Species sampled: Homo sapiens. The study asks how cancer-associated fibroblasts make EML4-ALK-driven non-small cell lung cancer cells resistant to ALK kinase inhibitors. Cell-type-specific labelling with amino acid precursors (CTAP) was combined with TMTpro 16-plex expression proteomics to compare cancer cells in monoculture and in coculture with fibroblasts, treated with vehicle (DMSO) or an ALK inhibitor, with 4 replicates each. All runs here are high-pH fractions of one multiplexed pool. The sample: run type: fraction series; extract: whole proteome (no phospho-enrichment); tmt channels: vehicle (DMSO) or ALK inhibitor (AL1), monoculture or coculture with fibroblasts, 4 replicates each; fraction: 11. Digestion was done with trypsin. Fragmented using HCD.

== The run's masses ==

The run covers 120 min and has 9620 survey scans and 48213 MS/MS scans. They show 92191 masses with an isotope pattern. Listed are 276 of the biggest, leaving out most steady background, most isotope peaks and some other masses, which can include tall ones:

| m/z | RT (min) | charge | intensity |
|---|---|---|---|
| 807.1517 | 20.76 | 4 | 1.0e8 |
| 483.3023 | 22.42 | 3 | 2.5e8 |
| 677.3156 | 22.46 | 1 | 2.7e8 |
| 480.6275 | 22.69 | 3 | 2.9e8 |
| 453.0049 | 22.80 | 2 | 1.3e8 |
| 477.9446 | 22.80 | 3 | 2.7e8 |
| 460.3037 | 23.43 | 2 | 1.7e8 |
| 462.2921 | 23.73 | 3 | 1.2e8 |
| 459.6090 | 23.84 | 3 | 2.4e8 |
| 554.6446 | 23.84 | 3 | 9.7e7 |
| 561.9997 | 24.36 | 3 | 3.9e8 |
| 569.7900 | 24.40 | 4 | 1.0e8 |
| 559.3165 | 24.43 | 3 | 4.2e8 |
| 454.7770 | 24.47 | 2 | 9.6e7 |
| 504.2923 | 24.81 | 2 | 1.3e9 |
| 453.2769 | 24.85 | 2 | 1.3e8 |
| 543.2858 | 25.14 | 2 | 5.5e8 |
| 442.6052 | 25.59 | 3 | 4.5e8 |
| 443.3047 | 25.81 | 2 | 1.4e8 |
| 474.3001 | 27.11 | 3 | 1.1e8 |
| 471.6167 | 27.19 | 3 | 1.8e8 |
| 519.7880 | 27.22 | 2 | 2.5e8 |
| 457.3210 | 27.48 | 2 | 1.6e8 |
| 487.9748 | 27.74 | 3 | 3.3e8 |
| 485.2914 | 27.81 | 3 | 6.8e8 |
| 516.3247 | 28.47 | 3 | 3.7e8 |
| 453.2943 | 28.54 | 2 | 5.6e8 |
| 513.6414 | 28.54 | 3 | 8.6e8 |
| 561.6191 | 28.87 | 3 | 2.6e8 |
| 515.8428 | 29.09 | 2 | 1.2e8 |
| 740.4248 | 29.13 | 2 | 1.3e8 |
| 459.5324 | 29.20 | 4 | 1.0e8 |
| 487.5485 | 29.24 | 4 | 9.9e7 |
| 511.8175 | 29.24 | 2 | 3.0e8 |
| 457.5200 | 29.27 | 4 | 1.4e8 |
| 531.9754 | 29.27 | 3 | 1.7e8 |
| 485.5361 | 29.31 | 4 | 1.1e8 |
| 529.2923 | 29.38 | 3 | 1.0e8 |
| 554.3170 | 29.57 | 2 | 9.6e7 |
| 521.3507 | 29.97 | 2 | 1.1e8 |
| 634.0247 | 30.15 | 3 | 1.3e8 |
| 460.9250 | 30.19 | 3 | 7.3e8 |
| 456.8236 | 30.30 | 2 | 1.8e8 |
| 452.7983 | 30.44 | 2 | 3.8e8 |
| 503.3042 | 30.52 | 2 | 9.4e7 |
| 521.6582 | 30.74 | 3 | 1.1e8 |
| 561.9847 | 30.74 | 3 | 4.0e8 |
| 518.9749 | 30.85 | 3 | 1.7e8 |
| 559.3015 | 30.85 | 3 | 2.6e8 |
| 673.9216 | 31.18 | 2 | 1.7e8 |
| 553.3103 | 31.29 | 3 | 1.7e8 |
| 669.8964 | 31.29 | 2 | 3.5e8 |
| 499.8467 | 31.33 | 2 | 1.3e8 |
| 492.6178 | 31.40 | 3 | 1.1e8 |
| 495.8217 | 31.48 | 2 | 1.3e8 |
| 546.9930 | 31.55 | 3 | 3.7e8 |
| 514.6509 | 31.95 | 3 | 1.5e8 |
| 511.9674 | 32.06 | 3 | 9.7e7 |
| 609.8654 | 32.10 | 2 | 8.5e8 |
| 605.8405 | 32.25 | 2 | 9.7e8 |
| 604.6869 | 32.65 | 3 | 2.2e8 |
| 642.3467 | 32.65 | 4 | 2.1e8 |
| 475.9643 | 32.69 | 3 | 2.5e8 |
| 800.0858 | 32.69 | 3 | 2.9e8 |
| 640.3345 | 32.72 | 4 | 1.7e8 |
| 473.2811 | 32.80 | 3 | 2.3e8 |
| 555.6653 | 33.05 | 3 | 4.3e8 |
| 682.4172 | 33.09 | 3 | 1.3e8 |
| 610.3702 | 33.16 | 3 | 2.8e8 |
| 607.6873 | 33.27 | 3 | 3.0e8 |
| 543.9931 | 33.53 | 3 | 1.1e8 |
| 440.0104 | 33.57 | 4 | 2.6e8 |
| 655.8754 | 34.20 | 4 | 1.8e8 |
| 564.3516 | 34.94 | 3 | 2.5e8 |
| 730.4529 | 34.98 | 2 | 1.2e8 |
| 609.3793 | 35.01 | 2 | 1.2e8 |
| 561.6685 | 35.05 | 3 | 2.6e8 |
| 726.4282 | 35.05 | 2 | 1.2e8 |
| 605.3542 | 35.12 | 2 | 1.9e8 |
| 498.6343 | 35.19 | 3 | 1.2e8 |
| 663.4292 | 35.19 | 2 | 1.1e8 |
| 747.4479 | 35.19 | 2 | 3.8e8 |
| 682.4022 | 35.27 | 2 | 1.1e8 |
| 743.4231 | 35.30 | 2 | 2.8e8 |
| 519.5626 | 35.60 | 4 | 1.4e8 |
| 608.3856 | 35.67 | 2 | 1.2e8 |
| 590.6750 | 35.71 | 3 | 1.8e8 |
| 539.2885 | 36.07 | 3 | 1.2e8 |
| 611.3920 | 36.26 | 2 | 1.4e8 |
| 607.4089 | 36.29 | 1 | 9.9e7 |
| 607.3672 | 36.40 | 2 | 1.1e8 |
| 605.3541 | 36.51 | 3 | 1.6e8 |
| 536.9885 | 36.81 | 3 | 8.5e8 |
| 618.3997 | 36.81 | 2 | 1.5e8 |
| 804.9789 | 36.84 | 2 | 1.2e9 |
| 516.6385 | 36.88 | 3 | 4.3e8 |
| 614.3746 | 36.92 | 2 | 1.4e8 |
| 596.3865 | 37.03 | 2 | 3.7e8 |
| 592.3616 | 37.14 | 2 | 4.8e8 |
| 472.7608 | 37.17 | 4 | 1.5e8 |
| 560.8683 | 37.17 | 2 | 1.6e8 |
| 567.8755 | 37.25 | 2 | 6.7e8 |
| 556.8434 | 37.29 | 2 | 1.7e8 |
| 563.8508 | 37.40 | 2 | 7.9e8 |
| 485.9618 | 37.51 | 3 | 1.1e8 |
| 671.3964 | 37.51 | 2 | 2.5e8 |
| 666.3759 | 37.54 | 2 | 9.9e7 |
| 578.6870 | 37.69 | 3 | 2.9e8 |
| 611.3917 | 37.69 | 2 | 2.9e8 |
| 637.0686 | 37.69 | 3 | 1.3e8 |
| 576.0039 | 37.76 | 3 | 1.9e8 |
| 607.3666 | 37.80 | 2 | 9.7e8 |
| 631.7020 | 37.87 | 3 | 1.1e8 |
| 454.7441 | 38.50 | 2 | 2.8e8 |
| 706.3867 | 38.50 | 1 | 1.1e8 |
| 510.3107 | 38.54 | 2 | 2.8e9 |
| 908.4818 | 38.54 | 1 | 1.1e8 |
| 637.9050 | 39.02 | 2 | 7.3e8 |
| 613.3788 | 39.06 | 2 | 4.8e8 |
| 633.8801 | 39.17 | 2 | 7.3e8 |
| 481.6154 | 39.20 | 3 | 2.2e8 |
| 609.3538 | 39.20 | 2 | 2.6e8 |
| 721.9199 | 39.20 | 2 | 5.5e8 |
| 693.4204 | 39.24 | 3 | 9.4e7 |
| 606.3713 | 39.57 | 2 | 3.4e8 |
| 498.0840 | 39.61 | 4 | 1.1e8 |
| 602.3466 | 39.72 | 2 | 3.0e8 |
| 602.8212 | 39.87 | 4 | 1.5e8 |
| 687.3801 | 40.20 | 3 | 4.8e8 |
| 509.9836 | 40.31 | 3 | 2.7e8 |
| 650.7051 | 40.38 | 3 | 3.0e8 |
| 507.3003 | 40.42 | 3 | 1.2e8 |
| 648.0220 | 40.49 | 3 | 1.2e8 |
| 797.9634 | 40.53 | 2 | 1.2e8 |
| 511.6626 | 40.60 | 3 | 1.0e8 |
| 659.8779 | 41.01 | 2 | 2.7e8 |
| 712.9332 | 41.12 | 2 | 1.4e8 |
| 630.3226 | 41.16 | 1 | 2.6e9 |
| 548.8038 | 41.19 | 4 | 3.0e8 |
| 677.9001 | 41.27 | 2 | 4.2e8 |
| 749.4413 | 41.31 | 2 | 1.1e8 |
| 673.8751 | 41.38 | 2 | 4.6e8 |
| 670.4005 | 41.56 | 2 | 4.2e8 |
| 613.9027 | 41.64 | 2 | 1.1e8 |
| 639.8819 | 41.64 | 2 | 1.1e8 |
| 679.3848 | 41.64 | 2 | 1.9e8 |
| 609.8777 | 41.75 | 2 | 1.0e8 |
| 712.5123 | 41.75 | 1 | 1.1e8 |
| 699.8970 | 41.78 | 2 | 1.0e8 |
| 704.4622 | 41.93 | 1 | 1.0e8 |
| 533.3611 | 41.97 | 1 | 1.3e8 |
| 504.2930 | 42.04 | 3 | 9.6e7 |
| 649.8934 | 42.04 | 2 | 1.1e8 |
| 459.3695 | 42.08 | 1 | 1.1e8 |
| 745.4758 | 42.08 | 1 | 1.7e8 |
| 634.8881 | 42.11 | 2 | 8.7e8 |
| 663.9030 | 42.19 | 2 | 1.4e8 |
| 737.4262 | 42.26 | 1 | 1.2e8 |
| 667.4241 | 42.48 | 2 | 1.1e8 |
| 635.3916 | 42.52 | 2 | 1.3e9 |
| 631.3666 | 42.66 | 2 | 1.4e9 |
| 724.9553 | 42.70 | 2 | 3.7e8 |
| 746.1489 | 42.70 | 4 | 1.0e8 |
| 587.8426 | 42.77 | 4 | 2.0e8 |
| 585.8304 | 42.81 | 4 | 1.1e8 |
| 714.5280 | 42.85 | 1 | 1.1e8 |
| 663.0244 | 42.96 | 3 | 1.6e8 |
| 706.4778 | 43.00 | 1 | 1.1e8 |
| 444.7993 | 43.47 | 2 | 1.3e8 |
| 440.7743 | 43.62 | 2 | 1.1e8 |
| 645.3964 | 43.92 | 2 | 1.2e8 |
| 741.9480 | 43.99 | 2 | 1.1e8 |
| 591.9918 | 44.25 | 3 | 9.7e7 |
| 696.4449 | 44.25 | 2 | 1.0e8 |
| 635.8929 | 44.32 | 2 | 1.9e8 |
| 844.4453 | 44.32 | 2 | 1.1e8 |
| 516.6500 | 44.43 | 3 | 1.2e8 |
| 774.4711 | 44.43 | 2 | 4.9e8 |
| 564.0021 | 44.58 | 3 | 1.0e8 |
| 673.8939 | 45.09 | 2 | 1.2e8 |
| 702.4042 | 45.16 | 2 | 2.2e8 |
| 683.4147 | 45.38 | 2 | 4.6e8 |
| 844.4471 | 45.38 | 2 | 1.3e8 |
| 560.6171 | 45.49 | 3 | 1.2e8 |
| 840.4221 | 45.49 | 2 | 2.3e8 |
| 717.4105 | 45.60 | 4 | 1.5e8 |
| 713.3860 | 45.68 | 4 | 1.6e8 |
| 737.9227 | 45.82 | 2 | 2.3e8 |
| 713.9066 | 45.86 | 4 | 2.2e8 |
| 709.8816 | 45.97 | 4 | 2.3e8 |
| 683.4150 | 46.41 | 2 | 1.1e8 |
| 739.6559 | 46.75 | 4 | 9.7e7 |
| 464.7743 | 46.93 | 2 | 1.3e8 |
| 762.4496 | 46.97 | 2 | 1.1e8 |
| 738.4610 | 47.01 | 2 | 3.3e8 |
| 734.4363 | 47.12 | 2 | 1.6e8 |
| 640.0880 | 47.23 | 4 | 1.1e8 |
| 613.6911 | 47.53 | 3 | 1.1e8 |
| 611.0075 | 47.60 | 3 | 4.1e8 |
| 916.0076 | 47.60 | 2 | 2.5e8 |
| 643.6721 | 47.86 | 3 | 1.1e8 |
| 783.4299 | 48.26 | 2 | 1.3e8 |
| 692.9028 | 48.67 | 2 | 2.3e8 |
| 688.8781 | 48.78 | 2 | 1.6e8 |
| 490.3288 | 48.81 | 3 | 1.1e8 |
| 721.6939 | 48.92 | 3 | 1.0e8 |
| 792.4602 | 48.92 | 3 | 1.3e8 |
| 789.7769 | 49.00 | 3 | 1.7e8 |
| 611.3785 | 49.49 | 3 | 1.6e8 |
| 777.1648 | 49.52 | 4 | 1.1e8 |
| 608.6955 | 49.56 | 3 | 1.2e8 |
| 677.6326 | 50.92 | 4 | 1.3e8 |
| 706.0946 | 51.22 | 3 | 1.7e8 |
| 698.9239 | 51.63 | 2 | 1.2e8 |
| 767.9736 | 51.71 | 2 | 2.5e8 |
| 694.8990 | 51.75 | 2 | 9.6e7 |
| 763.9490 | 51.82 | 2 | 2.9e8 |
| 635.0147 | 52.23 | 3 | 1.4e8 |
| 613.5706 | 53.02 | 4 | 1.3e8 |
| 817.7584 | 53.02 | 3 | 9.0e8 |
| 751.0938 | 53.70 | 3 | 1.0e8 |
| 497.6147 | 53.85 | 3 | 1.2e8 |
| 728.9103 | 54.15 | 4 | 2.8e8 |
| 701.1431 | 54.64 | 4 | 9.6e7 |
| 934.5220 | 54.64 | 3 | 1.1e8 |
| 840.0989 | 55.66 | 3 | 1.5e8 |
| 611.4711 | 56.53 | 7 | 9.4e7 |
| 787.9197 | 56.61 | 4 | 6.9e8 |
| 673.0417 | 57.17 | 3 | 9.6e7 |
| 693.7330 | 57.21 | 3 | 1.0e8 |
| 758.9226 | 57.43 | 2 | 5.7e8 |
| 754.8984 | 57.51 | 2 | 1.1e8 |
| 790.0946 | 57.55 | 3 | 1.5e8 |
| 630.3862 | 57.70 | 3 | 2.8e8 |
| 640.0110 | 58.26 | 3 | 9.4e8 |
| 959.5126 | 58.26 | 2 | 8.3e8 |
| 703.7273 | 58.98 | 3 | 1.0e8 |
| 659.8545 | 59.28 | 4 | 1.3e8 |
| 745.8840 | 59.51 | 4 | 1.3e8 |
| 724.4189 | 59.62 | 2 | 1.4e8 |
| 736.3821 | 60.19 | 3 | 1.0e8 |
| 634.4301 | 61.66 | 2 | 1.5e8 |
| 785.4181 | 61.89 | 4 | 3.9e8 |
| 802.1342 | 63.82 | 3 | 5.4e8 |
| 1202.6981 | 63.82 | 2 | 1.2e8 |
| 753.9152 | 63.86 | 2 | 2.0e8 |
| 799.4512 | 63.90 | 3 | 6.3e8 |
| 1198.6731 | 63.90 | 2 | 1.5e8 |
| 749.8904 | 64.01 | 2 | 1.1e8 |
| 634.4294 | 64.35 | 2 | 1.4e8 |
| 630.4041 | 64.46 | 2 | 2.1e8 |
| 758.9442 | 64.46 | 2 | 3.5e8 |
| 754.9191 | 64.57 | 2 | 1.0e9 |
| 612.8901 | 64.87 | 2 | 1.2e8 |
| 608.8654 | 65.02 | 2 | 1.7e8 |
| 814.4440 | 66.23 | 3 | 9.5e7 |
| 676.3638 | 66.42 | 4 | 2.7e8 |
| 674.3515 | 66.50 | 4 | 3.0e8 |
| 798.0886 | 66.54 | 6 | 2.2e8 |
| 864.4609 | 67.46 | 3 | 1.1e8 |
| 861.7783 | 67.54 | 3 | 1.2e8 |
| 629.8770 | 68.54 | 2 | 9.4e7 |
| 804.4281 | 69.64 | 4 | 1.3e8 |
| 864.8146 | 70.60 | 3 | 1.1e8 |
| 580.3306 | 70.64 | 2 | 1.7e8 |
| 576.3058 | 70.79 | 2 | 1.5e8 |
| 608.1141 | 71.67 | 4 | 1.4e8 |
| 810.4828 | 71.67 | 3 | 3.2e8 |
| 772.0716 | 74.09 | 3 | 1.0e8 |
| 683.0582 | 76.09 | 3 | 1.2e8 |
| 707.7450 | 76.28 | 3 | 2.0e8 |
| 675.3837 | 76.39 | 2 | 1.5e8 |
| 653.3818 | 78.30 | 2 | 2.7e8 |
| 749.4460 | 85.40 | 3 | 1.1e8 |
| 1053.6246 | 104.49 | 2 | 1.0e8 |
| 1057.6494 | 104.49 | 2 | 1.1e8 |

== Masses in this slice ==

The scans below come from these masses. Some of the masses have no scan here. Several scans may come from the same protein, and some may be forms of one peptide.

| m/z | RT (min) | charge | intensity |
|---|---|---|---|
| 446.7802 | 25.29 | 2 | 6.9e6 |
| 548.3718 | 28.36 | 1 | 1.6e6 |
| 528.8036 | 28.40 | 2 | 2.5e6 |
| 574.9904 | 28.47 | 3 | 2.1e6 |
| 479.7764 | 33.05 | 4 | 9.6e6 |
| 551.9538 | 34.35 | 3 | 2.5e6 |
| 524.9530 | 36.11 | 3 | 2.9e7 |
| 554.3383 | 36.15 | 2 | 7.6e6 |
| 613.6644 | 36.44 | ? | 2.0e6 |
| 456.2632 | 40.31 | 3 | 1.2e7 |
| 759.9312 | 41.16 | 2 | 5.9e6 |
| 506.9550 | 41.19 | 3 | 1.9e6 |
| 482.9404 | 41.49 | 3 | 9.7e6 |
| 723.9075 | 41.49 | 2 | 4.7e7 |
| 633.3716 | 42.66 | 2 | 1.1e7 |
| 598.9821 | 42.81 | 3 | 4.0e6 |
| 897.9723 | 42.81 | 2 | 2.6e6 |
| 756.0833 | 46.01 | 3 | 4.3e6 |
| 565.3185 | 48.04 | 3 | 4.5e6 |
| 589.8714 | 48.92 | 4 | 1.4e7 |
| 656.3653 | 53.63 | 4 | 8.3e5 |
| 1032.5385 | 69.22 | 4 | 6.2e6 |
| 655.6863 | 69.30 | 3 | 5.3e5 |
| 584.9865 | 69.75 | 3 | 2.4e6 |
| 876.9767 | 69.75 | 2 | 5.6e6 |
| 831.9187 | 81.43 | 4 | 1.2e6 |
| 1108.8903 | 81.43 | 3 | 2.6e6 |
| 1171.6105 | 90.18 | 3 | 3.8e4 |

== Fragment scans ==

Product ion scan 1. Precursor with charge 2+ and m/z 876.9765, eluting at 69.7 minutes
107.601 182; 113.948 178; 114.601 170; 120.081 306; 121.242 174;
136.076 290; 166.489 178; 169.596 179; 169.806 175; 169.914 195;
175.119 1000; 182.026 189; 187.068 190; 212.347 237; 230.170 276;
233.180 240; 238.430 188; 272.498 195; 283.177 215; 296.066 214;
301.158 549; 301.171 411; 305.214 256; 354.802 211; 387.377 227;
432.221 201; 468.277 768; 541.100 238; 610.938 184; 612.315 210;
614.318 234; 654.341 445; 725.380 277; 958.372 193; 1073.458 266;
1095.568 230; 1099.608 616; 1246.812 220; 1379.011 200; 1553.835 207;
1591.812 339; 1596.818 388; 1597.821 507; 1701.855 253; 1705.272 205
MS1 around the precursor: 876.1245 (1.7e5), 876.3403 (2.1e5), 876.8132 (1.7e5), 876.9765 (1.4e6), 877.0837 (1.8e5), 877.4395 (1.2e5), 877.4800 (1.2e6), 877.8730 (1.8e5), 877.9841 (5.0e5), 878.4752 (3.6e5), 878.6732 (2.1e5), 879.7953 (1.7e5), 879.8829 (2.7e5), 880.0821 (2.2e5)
Fragment matches: y1 (175.119); b1 (468.277); y9 (1099.608); b3 (654.341); imm(Y) (136.076); b4 (725.380); tag ion (305.214); b7 (1095.568); y3 (432.221)
Best hit: [TMTpro]-YADALQEIIQER [99%]

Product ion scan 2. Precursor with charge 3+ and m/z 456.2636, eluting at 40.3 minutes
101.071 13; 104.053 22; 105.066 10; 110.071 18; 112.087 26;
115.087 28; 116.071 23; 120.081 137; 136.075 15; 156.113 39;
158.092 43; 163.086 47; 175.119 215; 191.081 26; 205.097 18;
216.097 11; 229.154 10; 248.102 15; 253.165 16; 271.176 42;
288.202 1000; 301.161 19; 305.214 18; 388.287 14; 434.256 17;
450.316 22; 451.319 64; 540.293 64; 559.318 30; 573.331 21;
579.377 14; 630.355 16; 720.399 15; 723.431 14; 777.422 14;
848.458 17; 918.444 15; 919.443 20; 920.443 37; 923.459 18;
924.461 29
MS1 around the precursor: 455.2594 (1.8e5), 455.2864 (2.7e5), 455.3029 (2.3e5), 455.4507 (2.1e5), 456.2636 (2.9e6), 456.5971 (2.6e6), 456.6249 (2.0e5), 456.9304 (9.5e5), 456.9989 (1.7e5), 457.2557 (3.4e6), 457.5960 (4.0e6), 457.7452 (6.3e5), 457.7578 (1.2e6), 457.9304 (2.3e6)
Fragment matches: y2 (288.202); y1 (175.119); imm(F) (120.081); b7^2 (540.293); y1-NH3 (158.092); y2-NH3 (271.176); y5 (559.318); imm(R-NH3) (112.087); b2-NH3 (573.331); tag ion (305.214); b1 (434.256); b5-NH3 (848.458); y6 (630.355); b3-NH3 (720.399); y7 (777.422)
Best hit: [TMTpro]-ERFAGVDIR [99%]

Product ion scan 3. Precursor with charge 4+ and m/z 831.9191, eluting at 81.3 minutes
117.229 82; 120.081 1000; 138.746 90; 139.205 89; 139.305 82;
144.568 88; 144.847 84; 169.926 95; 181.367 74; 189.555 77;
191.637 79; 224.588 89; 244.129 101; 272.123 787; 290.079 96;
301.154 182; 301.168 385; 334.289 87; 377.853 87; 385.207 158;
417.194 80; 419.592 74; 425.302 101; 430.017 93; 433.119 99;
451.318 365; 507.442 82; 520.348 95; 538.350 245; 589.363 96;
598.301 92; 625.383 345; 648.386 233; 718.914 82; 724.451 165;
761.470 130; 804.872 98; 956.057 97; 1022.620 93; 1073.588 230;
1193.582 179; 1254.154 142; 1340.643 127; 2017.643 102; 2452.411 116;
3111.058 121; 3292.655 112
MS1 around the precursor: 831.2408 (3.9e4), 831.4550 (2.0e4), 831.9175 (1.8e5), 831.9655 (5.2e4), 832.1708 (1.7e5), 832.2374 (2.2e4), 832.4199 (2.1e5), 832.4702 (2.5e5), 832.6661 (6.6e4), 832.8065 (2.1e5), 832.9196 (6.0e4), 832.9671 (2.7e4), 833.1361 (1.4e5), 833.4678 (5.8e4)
Fragment matches: imm(F) (120.081); y1 (451.318); y3 (625.383); y2 (538.350); b3 (648.386); b8 (1193.582); y4 (724.451); b4 (761.470); b9 (1340.643); int. SDDD (433.119); y7 (1022.620)
Best hit: [TMTpro]-TIELSDDDFLGEC[Carbamidomethyl]EC[Carbamidomethyl]TLGQIVSSK[TMTpro] [90%]

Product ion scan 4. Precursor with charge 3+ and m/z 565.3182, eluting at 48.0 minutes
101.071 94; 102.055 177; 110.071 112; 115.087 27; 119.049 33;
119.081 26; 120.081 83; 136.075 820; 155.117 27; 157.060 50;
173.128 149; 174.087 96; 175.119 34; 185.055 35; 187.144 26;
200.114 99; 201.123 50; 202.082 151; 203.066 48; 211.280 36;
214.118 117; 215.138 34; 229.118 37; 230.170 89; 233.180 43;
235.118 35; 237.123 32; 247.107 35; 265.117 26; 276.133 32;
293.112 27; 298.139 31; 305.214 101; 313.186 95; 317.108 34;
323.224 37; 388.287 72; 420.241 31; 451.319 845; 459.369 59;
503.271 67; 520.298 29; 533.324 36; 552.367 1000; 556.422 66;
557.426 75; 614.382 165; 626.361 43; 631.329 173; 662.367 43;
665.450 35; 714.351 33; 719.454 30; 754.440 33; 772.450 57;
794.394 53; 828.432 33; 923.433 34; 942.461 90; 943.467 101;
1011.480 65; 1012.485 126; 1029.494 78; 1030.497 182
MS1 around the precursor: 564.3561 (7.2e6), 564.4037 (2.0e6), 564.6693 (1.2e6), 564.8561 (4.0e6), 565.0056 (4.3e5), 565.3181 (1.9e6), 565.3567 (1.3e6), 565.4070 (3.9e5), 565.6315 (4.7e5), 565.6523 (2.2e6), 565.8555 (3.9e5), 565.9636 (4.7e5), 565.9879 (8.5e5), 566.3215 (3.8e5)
Fragment matches: y2 (552.367); y1 (451.319); b2 (202.082); b9 13C (943.467); tag ion (305.214); a2 (174.087); b9 (942.461); b10 (1029.494); b10-H2O (1011.480); y3 (665.450); b2-NH3 (185.055); b3 (317.108); b7 (714.351)
Best hit: NSDIRGALDSITK[TMTpro] [99%]

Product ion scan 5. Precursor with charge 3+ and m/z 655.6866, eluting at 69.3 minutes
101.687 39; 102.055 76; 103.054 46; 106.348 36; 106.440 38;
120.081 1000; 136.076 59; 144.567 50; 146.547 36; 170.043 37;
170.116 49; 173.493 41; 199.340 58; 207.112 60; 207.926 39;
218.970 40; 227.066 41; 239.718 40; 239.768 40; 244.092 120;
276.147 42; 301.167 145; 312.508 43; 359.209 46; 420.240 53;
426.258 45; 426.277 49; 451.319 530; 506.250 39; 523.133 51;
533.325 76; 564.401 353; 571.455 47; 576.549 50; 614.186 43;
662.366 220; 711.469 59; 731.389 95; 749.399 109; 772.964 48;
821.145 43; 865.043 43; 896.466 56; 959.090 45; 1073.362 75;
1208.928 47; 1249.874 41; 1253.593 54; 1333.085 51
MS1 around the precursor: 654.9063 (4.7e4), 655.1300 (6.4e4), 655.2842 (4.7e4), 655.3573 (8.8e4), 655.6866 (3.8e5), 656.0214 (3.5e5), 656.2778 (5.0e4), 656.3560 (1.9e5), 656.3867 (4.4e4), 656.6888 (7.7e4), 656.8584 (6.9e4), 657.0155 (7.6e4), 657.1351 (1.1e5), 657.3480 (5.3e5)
Fragment matches: imm(F) (120.081); y1 (451.319); y2 (564.401); b3 (662.366); int. NE (244.092); b4 (749.399); b4-H2O (731.389); b2 (533.325); imm(E) (102.055); y3 (711.469); b5 (896.466); b1 (420.240)
Best hit: [TMTpro]-DLESFNEDFLK[TMTpro] [99%]

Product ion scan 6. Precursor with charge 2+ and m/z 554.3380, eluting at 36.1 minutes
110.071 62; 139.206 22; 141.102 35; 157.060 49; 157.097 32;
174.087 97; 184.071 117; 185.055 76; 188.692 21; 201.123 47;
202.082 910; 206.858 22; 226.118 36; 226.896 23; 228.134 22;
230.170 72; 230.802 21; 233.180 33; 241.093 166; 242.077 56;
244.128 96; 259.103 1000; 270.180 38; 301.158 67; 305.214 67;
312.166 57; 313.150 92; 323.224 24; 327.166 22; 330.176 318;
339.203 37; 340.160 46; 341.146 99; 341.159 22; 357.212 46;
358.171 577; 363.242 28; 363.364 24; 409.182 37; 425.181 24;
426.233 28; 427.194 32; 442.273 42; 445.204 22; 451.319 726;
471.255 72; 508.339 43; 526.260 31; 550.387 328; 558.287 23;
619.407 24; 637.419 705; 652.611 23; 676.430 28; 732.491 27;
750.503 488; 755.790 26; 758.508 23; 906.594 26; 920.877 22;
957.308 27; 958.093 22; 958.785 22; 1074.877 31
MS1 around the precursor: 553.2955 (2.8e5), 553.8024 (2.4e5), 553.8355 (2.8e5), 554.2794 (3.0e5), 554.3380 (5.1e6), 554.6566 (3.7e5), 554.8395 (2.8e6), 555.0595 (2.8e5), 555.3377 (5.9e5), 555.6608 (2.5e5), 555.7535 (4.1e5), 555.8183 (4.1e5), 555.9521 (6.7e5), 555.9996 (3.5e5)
Fragment matches: b3 (259.103); b2 (202.082); y1 (451.319); y3 (637.419); b4 (358.171); y4 (750.503); y2 (550.387); a4 (330.176); b3-H2O (241.093); b2-H2O (184.071); b4-NH3 (341.146); a2 (174.087); int. SGV (244.128); b2-NH3 (185.055); b5 (471.255); tag ion (305.214); b3-NH3 (242.077); int. IS (201.123); int. SGVI (357.212); b4-H2O (340.160); int. GVI (270.180); int. SGV-H2O (226.118); int. GV (157.097); y4-H2O (732.491); y6 (906.594); y3-H2O (619.407); b6 (558.287)
Best hit: NSGVISVK[TMTpro] [99%]

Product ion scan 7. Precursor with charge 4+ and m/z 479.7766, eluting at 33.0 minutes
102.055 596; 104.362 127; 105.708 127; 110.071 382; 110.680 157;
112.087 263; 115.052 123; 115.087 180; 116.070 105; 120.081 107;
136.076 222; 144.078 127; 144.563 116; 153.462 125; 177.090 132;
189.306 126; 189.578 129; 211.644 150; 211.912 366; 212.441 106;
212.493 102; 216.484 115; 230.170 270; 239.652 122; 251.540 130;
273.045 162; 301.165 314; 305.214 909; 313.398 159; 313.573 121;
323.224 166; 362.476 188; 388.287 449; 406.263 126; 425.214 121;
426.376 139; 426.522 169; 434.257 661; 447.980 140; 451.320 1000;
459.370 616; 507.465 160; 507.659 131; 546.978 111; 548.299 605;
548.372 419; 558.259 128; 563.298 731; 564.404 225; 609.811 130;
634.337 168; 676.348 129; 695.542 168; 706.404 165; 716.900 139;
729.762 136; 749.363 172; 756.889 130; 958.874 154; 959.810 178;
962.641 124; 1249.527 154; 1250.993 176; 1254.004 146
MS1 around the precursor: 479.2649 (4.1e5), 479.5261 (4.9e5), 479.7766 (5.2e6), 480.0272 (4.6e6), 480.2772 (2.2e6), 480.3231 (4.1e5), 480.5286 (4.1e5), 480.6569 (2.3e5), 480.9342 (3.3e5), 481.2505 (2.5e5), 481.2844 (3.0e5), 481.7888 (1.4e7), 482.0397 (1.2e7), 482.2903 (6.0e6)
Fragment matches: y1 (451.320); tag ion (305.214); b2 (563.298); b1 (434.257); imm(E) (102.055); imm(R-NH3) (112.087); y2 (564.404); imm(Y) (136.076); b4 (749.363); b3 (634.337); a1 (406.263)
Best hit: [TMTpro]-EEADRYQRLK[TMTpro] [85%]

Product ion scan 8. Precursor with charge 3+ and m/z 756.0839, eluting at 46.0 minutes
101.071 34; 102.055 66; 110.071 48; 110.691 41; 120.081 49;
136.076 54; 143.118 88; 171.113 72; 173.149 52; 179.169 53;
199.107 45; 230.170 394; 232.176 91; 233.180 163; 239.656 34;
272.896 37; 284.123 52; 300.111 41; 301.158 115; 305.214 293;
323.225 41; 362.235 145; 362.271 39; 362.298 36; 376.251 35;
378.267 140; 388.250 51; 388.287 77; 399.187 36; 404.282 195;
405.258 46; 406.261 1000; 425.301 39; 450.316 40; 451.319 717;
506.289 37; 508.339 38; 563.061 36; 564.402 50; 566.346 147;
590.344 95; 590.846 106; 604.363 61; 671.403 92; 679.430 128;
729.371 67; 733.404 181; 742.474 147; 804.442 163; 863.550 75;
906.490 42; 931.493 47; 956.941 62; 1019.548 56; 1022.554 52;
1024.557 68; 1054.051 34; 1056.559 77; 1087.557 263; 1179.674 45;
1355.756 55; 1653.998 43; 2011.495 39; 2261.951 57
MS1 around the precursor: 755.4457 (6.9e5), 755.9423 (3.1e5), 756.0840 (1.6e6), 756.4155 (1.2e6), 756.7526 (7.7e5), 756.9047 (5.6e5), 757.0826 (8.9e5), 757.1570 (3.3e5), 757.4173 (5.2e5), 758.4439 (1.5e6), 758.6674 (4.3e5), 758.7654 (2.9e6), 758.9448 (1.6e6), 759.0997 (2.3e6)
Fragment matches: b1 (406.261); y1 (451.319); tag ion (305.214); b8 (1087.557); b4 (733.404); b5 (804.442); y2 (566.346); a1 (378.267); y3 (679.430); y7^2 13C (590.846); y7^2 (590.344); y5 (863.550); int. PT-CO (171.113); imm(E) (102.055); b3 (604.363); int. PAD (284.123); y4-NH3^2 (388.250); y7 (1179.674); int. PT (199.107); int. PTEA (399.187)
Best hit: [TMTpro]-TPTEAPADC[Carbamidomethyl]RALIDK[TMTpro] [99%]

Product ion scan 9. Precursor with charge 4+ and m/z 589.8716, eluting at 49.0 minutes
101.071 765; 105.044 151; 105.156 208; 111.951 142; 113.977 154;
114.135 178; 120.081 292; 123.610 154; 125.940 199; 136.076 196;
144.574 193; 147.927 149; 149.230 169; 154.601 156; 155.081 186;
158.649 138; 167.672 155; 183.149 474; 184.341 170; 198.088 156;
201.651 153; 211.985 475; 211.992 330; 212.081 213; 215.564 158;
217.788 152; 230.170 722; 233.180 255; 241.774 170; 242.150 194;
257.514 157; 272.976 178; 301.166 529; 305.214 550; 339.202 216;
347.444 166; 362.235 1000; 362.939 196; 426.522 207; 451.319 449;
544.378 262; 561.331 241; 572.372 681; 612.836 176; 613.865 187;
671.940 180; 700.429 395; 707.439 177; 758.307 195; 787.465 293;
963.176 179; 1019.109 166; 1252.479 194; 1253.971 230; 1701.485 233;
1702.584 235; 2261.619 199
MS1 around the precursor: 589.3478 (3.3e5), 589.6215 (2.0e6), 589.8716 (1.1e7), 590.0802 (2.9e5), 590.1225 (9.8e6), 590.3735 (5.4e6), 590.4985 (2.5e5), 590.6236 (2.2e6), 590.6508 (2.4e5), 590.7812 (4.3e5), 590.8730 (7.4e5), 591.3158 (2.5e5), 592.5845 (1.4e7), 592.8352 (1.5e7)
Fragment matches: b1 (362.235); imm(Q) (101.071); b3 (572.372); tag ion (305.214); y1 (451.319); b4 (700.429); b5 (787.465); imm(F) (120.081); a3 (544.378); int. PLQ (339.202); y6^2 (671.940)
Best hit: [TMTpro]-GPLQSVQVFGRK[TMTpro]K[TMTpro] [99%]

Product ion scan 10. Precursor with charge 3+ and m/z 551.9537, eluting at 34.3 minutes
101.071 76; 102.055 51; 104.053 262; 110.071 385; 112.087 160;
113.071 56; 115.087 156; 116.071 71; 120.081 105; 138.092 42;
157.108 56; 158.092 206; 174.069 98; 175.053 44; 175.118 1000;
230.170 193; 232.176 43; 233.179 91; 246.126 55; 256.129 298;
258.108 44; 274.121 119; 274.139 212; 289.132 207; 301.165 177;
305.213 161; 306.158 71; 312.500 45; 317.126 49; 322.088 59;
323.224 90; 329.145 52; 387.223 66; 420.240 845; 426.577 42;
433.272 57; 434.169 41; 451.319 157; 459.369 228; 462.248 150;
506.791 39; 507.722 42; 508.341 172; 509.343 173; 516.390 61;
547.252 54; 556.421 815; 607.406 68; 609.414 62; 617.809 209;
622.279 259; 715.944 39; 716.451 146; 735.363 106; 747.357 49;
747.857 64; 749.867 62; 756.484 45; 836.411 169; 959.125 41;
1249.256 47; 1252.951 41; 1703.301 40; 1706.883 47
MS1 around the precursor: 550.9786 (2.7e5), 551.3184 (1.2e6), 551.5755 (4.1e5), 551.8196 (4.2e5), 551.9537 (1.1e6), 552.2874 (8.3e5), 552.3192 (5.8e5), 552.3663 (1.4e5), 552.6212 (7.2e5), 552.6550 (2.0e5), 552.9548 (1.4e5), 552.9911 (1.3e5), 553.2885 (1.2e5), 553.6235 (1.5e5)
Fragment matches: y1 (175.118); b1 (420.240); imm(M) (104.053); y5 (622.279); y11^2 (617.809); y2-NH3 (289.132); y1-NH3 (158.092); y7 (836.411); tag ion (305.213); imm(R-NH3) (112.087); y4 (462.248); y6 (735.363); imm(Q) (101.071); y2 (306.158); y1-H2O (157.108); int. C[Carbamidomethyl]GV (317.126)
Best hit: [TMTpro]-DQGGRTLC[Carbamidomethyl]GVMR [99%]

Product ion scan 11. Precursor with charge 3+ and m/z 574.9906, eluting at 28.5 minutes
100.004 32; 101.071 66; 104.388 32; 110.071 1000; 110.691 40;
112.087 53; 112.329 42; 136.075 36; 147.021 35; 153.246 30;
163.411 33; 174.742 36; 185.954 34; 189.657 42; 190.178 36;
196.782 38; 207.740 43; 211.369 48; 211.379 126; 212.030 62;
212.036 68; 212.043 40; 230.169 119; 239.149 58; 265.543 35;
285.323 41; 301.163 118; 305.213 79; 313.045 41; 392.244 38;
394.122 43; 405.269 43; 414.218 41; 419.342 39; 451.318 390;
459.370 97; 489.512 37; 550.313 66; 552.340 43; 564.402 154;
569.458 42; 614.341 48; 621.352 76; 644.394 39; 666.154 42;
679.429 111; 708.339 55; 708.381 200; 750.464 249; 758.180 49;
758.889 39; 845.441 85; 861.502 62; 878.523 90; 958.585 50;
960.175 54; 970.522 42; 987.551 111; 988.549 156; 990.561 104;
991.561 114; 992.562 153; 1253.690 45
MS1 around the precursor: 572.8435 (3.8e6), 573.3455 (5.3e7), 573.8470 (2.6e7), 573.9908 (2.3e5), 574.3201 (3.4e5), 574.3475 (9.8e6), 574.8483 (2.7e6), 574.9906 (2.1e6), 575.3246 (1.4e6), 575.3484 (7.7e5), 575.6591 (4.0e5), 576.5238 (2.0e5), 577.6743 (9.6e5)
Fragment matches: imm(H) (110.071); y1 (451.318); y4 (750.464); b5 (708.381); y2 (564.402); y3 (679.429); y5 (878.523); b6 (845.441); tag ion (305.213); b4 (621.352); imm(Q) (101.071); b3 (550.313); y5-NH3 (861.502); b6-H2O^2 (414.218); b1 (392.244)
Best hit: [TMTpro]-SASASHQADIK[TMTpro] [99%]

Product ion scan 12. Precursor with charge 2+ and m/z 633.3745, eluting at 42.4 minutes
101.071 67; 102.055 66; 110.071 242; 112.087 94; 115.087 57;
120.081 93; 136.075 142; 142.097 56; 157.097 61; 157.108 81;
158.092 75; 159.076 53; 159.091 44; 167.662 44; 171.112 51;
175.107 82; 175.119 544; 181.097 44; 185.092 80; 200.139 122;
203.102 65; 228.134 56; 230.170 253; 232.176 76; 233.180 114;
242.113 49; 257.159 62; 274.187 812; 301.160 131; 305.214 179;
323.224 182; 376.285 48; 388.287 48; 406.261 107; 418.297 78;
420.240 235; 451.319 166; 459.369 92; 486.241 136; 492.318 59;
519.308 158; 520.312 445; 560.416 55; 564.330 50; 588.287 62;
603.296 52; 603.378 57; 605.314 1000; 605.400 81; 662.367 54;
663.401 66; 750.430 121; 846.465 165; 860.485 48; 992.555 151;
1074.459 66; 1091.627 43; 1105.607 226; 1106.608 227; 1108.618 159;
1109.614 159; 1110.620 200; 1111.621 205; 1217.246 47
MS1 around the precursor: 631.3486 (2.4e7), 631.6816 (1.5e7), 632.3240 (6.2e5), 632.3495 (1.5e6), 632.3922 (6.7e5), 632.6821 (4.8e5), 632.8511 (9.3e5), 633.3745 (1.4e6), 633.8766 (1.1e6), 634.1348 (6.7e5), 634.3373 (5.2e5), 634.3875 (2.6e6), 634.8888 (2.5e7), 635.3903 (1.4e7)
Fragment matches: y2 (274.187); y1 (175.119); tag ion (305.214); b7 (992.555); b5 (750.430); b1 (406.261); imm(R-NH3) (112.087); y1-H2O (157.108); y1-NH3 (158.092); b4 (663.401); imm(E) (102.055); y2-NH3 (257.159); b3 (564.330); y8 (860.485); b8 (1091.627)
Best hit: [TMTpro]-TGTVSLEVR [99%]

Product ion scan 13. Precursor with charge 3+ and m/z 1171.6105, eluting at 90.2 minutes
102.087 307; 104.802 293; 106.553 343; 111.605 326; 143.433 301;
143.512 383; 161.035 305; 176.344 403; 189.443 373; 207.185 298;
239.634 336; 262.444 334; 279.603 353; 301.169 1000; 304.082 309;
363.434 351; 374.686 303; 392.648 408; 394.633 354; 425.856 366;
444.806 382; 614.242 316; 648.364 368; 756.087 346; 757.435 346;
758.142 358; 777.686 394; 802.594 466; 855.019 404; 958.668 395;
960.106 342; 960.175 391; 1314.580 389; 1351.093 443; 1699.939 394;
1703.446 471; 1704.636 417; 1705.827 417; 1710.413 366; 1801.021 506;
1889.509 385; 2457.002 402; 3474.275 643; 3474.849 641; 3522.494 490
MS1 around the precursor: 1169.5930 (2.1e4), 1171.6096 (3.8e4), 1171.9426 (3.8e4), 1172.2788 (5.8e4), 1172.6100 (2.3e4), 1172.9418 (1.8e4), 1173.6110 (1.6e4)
Fragment matches: no ion series assigned
Best hit: no peptide assigned

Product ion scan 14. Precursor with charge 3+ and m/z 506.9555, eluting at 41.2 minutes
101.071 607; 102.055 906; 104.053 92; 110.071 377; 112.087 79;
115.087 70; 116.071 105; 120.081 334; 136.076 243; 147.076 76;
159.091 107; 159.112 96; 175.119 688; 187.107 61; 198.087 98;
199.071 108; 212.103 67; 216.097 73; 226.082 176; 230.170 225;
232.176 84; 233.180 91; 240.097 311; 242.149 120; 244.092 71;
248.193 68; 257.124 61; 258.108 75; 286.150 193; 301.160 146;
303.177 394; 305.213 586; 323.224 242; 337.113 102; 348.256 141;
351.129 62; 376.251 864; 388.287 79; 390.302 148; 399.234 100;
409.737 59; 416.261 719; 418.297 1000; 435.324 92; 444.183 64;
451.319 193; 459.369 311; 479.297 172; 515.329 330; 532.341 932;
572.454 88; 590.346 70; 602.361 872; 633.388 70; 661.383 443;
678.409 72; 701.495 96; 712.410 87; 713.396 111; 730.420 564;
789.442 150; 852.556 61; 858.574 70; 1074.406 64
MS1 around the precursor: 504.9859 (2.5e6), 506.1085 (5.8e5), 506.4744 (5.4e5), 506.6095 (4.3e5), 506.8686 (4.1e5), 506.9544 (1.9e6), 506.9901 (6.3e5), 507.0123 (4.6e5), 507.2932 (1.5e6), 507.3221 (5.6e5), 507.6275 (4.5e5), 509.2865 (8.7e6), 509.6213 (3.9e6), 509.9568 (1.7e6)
Fragment matches: b1 (418.297); b2 (532.341); imm(E) (102.055); y5 (602.361); y3 (416.261); y1 (175.119); imm(Q) (101.071); tag ion (305.213); y6 (730.420); b3 (661.383); y2 (303.177); y4 (515.329); int. EQ-H2O (240.097); y2-NH3 (286.150); int. NE-H2O (226.082); b4 (789.442); a1 (390.302); int. LQ (242.149); y6-NH3 (713.396); y3-NH3 (399.234); int. QS-H2O (198.087); int. SV-CO (159.112); y6-H2O (712.410); imm(R-NH3) (112.087); int. EQ (258.108); int. QS (216.097); int. NE (244.092); a3 (633.388); int. SV (187.107); int. QQ (257.124)
Best hit: [TMTpro]-LNEQQSVLQR [99%]

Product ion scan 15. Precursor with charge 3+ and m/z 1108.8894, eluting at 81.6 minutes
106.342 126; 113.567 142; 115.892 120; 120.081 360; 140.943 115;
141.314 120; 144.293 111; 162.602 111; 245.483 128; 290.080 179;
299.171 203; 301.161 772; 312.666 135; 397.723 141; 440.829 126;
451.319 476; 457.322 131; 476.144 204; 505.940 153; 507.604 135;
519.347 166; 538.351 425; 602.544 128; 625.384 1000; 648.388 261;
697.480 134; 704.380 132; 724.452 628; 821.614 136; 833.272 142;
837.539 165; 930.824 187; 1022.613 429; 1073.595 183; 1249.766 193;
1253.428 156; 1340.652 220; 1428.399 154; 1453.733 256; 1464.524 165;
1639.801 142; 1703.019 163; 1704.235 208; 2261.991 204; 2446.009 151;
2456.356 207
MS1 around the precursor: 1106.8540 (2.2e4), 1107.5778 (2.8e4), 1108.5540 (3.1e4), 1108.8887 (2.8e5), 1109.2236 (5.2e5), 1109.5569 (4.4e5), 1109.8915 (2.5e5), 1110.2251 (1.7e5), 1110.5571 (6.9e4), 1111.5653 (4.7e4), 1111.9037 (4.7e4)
Same neutral mass as scan 3, at another charge and at about the same time. The peaks in common include that scan's b3, b9, y1, y2, y3, y4 and y7.
Fragment matches: y3 (625.384); y4 (724.452); y1 (451.319); y7 (1022.613); y2 (538.351); imm(F) (120.081); b3 (648.388); b10 (1453.733); b9 (1340.652); int. GEC[Carbamidomethyl]E (476.144); int. LGQ (299.171); int. EC[Carbamidomethyl] (290.080); b2 (519.347); y5 (837.539); b12 (1639.801)
Best hit: [TMTpro]-TIELSDDDFLGEC[Carbamidomethyl]EC[Carbamidomethyl]TLGQIVSSK[TMTpro] [90%]

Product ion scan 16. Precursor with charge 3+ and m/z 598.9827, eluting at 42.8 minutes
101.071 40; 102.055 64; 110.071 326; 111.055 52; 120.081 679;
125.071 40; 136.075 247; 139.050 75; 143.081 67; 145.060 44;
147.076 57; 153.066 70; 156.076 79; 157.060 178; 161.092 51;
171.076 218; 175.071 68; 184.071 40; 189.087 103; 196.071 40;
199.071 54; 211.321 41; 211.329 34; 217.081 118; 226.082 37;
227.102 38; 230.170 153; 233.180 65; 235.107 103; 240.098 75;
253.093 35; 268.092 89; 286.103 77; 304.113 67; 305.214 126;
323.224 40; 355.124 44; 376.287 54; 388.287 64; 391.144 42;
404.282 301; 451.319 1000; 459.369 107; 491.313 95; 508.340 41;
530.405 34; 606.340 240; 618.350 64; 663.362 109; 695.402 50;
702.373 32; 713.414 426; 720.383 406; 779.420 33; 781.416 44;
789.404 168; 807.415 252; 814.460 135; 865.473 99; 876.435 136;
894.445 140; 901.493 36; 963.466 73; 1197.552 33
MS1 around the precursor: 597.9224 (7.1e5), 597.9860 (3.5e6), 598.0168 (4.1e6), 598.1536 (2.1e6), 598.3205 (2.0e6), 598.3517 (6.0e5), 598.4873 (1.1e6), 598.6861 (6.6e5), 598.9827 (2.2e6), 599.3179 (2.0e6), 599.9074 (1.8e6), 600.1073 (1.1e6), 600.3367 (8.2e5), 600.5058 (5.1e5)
Fragment matches: y1 (451.319); imm(F) (120.081); y3 (713.414); b5 (720.383); b1 (404.282); b6 (807.415); b3 (606.340); int. ST-H2O (171.076); int. SS-H2O (157.060); b6-H2O (789.404); b7 (894.445); b7-H2O (876.435); y4 (814.460); tag ion (305.214); int. TD (217.081); b4 (663.362); int. ST (189.087); b2 (491.313); int. STD-H2O (286.103); b8-H2O (963.466); int. SS (175.071); int. STD (304.113); int. SS-CO (147.076); a1 (376.287); int. TD-H2O (199.071); int. ST-CO (161.092); y3-H2O (695.402); int. GS (145.060); int. SSTD (391.144); y5 (901.493); a6 (779.420); b10 (1197.552); b5-H2O (702.373)
Best hit: [TMTpro]-VSDGGSSSTDFK[TMTpro] [99%]

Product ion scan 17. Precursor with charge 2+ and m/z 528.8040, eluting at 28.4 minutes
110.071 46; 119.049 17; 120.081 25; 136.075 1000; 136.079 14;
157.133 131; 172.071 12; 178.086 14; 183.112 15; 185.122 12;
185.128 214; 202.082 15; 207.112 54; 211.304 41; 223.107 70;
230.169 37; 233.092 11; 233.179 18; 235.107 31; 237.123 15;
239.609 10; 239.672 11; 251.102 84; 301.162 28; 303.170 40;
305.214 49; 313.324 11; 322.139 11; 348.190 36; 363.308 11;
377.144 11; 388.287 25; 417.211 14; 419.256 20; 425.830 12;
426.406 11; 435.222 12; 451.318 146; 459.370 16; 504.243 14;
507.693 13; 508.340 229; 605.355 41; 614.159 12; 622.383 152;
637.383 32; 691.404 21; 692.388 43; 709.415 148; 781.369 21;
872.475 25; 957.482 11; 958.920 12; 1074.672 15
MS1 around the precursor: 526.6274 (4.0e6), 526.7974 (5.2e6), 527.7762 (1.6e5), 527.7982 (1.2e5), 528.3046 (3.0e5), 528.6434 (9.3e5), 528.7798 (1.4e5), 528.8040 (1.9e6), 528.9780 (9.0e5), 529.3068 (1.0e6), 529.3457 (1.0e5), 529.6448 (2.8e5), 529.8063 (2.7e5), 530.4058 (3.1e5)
Fragment matches: imm(Y) (136.075); y2 (508.340); b2 (185.128); y3 (622.383); y4 (709.415); y1 (451.318); a2 (157.133); int. YS (251.102); int. YS-CO (223.107); int. AY-CO (207.112); tag ion (305.214); y4-NH3 (692.388); y3-NH3 (605.355); b3 (348.190); int. AY (235.107); y5 (872.475); y4-H2O (691.404); int. SN (202.082); b4-H2O (417.211); b4 (435.222); int. NG (172.071); int. AYS (322.139); int. YS-H2O (233.092)
Best hit: LAYSNGK[TMTpro] [98%]

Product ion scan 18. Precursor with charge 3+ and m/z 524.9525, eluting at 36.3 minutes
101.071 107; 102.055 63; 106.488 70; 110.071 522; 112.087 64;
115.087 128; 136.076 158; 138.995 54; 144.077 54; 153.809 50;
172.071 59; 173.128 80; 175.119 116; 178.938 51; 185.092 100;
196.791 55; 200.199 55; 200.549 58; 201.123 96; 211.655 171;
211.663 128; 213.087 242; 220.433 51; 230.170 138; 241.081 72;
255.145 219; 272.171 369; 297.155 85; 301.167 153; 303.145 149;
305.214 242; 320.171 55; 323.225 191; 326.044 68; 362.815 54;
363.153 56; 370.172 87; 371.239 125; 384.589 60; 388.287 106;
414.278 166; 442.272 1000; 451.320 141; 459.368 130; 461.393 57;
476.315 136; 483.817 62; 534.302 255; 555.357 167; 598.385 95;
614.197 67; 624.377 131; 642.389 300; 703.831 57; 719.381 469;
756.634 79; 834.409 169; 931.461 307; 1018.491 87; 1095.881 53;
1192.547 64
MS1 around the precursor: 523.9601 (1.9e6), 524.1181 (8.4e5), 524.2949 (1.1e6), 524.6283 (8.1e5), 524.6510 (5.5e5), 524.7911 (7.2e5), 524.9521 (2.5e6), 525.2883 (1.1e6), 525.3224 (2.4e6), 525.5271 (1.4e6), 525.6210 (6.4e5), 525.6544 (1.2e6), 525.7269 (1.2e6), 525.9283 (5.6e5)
Fragment matches: b1 (442.272); imm(H) (110.071); y6 (719.381); y2 (272.171); y8 (931.461); b3 (642.389); y4 (534.302); int. PD (213.087); tag ion (305.214); y2-NH3 (255.145); y7 (834.409); b2 (555.357); a1 (414.278); imm(Y) (136.076); b3-H2O (624.377); y3 (371.239); y1 (175.119); imm(Q) (101.071); int. SP (185.092); int. LS (201.123); y9 (1018.491); int. LS-CO (173.128); imm(R-NH3) (112.087)
Best hit: [TMTpro]-HLSPDGQYVPR [99%]

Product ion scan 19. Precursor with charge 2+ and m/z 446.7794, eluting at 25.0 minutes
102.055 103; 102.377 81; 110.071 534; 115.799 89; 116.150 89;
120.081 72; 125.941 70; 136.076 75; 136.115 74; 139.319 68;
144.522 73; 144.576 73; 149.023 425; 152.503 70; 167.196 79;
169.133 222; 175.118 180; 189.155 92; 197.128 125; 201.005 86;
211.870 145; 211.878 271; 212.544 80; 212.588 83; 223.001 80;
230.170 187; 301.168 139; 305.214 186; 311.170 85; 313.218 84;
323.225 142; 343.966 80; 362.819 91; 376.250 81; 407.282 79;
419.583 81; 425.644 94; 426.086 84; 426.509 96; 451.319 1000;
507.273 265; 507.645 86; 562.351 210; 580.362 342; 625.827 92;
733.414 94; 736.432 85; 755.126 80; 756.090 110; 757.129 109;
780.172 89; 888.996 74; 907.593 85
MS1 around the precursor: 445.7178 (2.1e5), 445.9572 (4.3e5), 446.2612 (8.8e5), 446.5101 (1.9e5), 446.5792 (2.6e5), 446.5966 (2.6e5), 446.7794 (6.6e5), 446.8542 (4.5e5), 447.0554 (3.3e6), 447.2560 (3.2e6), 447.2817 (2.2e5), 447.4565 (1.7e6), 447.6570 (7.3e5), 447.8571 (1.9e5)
Fragment matches: no ion series assigned
Best hit: unassigned

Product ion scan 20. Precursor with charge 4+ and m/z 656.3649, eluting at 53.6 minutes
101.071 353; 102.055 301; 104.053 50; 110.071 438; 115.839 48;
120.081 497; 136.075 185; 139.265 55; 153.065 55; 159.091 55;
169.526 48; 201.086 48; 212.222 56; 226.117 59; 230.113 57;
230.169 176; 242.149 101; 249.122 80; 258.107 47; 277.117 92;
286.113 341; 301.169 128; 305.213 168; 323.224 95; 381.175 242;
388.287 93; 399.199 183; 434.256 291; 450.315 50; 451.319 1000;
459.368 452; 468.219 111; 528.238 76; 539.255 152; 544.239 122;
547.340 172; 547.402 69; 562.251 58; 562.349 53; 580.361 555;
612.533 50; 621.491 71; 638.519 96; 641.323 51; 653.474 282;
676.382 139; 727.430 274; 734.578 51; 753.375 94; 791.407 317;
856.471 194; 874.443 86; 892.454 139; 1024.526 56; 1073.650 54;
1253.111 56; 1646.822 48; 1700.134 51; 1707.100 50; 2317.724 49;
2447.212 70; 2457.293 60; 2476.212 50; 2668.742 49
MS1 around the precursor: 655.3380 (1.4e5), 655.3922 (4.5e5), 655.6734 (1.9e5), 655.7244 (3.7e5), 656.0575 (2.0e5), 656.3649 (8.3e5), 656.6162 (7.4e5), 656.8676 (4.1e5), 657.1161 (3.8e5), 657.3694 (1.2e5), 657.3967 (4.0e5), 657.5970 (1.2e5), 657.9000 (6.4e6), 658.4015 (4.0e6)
Fragment matches: y1 (451.319); y2 (580.361); imm(F) (120.081); imm(H) (110.071); imm(Q) (101.071); b4 (791.407); imm(E) (102.055); b1 (434.256); y3 (727.430); y4 (856.471); b2 (547.340); tag ion (305.213); b5 (892.454); b3 (676.382); int. LQ (242.149); int. EF (277.117); b5-H2O (874.443); int. EF-CO (249.122); int. QE-CO (230.113); y2-H2O (562.349); int. QE (258.107)
Best hit: [TMTpro]-ELEDTLQVRHIQEFEK[TMTpro] [99%]

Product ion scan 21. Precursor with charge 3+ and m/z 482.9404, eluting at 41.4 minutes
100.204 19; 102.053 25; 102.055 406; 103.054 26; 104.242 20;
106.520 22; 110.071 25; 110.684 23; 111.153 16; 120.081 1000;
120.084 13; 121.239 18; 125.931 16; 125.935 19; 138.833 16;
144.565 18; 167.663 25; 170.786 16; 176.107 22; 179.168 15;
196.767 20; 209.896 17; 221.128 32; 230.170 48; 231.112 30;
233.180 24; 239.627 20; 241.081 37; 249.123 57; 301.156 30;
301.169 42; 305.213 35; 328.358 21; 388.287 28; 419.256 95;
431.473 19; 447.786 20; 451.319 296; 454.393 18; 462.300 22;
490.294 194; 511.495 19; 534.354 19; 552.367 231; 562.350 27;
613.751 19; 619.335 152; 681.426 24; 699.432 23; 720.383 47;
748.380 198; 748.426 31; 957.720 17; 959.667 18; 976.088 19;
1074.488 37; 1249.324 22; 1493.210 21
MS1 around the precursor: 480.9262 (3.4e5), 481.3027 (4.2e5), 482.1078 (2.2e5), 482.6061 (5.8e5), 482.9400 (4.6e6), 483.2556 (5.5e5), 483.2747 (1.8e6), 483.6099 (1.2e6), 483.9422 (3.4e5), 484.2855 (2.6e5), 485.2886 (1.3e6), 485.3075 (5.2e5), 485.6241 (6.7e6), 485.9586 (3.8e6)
Fragment matches: imm(F) (120.081); imm(E) (102.055); y1 (451.319); y2 (552.367); b4 (748.380); b2 (490.294); b3 (619.335); b1 (419.256); int. FT (249.123); a4 (720.383); tag ion (305.213); int. FT-CO (221.128); int. FT-H2O (231.112); y3-H2O (681.426); y3 (699.432); a2 (462.300); y2-H2O (534.354)
Best hit: [TMTpro]-NAEEFTK[TMTpro] [98%]

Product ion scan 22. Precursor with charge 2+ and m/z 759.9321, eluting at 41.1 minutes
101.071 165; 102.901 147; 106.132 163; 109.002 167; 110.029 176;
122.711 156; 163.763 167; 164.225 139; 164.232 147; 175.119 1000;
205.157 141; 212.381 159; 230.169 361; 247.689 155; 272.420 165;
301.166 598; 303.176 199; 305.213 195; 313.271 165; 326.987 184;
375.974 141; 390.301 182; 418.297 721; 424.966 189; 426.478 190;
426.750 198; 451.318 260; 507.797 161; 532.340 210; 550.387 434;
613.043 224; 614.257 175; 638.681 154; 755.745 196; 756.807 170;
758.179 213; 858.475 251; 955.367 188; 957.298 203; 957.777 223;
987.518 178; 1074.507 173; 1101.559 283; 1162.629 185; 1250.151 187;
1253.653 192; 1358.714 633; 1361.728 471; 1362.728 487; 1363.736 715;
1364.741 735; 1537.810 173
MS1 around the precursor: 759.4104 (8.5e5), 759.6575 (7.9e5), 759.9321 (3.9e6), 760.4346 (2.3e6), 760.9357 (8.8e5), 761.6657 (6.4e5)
The same neutral mass as scan 14, in a different charge state and at about the same time. Shared peaks include scan 14's b1, b2, y1 and y2.
Fragment matches: y1 (175.119); b1 (418.297); y9 (1101.559); y7 (858.475); b2 (532.340); y2 (303.176); tag ion (305.213); a1 (390.301); y8 (987.518); imm(Q) (101.071)
Best hit: [TMTpro]-LNEQQSVLQR [99%]

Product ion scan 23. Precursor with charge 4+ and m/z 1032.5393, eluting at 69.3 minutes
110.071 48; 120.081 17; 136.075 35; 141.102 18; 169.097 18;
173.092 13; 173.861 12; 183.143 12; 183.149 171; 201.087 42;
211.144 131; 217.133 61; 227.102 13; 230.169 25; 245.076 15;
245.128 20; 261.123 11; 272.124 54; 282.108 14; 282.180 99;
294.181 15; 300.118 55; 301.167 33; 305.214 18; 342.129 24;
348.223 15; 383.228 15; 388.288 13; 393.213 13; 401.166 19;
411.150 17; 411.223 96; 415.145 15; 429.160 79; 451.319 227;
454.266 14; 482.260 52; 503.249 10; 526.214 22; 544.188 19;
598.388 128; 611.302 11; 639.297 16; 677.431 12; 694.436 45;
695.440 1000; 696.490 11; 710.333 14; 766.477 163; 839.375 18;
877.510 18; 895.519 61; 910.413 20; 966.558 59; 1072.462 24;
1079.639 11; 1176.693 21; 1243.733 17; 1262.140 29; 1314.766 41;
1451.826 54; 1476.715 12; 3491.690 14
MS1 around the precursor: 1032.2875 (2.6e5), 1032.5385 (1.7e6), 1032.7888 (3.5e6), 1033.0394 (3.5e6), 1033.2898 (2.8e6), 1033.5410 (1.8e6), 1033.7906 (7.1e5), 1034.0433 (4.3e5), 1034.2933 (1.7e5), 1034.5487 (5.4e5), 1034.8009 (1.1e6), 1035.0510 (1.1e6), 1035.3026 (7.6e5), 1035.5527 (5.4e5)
Fragment matches: y3 (695.440); y1 (451.319); int. PI-CO (183.149); y4 (766.477); int. PI (211.144); y2 (598.388); int. PIA (282.180); int. EPIA (411.223); int. PSDE (429.160); y5 (895.519); int. PF-CO (217.133); y6 (966.558); int. DPS (300.118); int. AEA (272.124); b10 (1451.826); int. PIAEA (482.260); imm(H) (110.071); int. AE (201.087); b9 (1314.766); imm(Y) (136.075); b18^2 (1262.140); int. DEP (342.129); int. PSDEP (526.214); y8 (1176.693); int. PF (245.128); int. AP-CO (141.102); int. AP (169.097); y5-H2O (877.510); tag ion (305.214); imm(F) (120.081); b8 (1243.733); int. PSDEPI (639.297); int. DPSD (415.145); y3^2 (348.223); int. DE (245.076); int. DPS-H2O (282.108); int. EP (227.102); int. AE-CO (173.092); y3-H2O (677.431); y7 (1079.639); int. PY (261.123); int. PYLE (503.249)
Best hit: [TMTpro]-RIEVEQALAHPYLEQYYDPSDEPIAEAPFK[TMTpro] [90%]

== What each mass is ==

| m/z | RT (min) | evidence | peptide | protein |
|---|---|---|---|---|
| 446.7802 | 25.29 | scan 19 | no label | - |
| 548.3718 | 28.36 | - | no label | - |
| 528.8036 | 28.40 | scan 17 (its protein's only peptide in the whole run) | LAYSNGK[TMTpro] | XPO1 (rests on one peptide) |
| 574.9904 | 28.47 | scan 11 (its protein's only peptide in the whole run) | [TMTpro]-SASASHQADIK[TMTpro] | LBR (rests on one peptide) |
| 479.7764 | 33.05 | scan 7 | [TMTpro]-EEADRYQRLK[TMTpro] | SMC1A |
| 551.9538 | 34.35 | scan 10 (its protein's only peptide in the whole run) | [TMTpro]-DQGGRTLC[Carbamidomethyl]GVMR | STRBP (rests on one peptide) |
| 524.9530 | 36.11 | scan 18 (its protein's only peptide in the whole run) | [TMTpro]-HLSPDGQYVPR | AGR2 (rests on one peptide) |
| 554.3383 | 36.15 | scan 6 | NSGVISVK[TMTpro] | CPNE3 |
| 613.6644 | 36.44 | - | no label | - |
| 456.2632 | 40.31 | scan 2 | [TMTpro]-ERFAGVDIR | RPS16 |
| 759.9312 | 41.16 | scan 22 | [TMTpro]-LNEQQSVLQR | SMC1A |
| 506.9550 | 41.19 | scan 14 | [TMTpro]-LNEQQSVLQR | SMC1A |
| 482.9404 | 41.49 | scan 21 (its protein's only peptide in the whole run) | [TMTpro]-NAEEFTK[TMTpro] | UBE2L3 (or a close relative) (rests on one peptide) |
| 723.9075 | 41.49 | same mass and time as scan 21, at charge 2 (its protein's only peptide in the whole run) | [TMTpro]-NAEEFTK[TMTpro] | UBE2L3 (or a close relative) (rests on one peptide) |
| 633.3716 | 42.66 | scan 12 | [TMTpro]-TGTVSLEVR | FASN |
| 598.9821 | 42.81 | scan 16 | [TMTpro]-VSDGGSSSTDFK[TMTpro] | HUWE1 |
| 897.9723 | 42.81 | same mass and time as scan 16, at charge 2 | [TMTpro]-VSDGGSSSTDFK[TMTpro] | HUWE1 |
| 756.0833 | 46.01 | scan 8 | [TMTpro]-TPTEAPADC[Carbamidomethyl]RALIDK[TMTpro] | HUWE1 |
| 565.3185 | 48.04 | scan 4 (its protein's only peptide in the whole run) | NSDIRGALDSITK[TMTpro] | LAMB1 (rests on one peptide) |
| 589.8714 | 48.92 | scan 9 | [TMTpro]-GPLQSVQVFGRK[TMTpro]K[TMTpro] | RPS16 |
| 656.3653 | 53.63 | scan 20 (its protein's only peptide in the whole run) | [TMTpro]-ELEDTLQVRHIQEFEK[TMTpro] | RB1CC1 (rests on one peptide) |
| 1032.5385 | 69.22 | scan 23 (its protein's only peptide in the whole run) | [TMTpro]-RIEVEQALAHPYLEQYYDPSDEPIAEAPFK[TMTpro] | MAPK1 (rests on one peptide) |
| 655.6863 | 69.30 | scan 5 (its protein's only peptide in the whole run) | [TMTpro]-DLESFNEDFLK[TMTpro] | NAA16 (rests on one peptide) |
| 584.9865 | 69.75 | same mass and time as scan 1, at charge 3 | [TMTpro]-YADALQEIIQER | SQOR |
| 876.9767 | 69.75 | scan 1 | [TMTpro]-YADALQEIIQER | SQOR |
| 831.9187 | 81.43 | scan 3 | [TMTpro]-TIELSDDDFLGEC[Carbamidomethyl]EC[Carbamidomethyl]TLGQIVSSK[TMTpro] | CPNE3 |
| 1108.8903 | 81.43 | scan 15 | [TMTpro]-TIELSDDDFLGEC[Carbamidomethyl]EC[Carbamidomethyl]TLGQIVSSK[TMTpro] | CPNE3 |
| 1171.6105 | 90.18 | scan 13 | no label | - |

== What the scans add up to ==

- Scans 2 and 9: 2 peptides of Small ribosomal subunit protein uS9 (RPS16, P62249). These scans cover residues 5-17 and 61-69 of its 146 residues.
- Scans 3, 6 and 15: 2 peptides of Copine-3 (CPNE3, O75131). These scans cover residues 86-109 and 263-270 of its 537 residues.
- Scans 7, 14 and 22: 2 peptides of Structural maintenance of chromosomes protein 1A (SMC1A, Q14683). These scans cover residues 204-213 and 1010-1019 of its 1233 residues.
- Scans 8 and 16: 2 peptides of E3 ubiquitin-protein ligase HUWE1 (HUWE1, Q7Z6Z7). These scans cover residues 11-25 and 3559-3570 of its 4374 residues.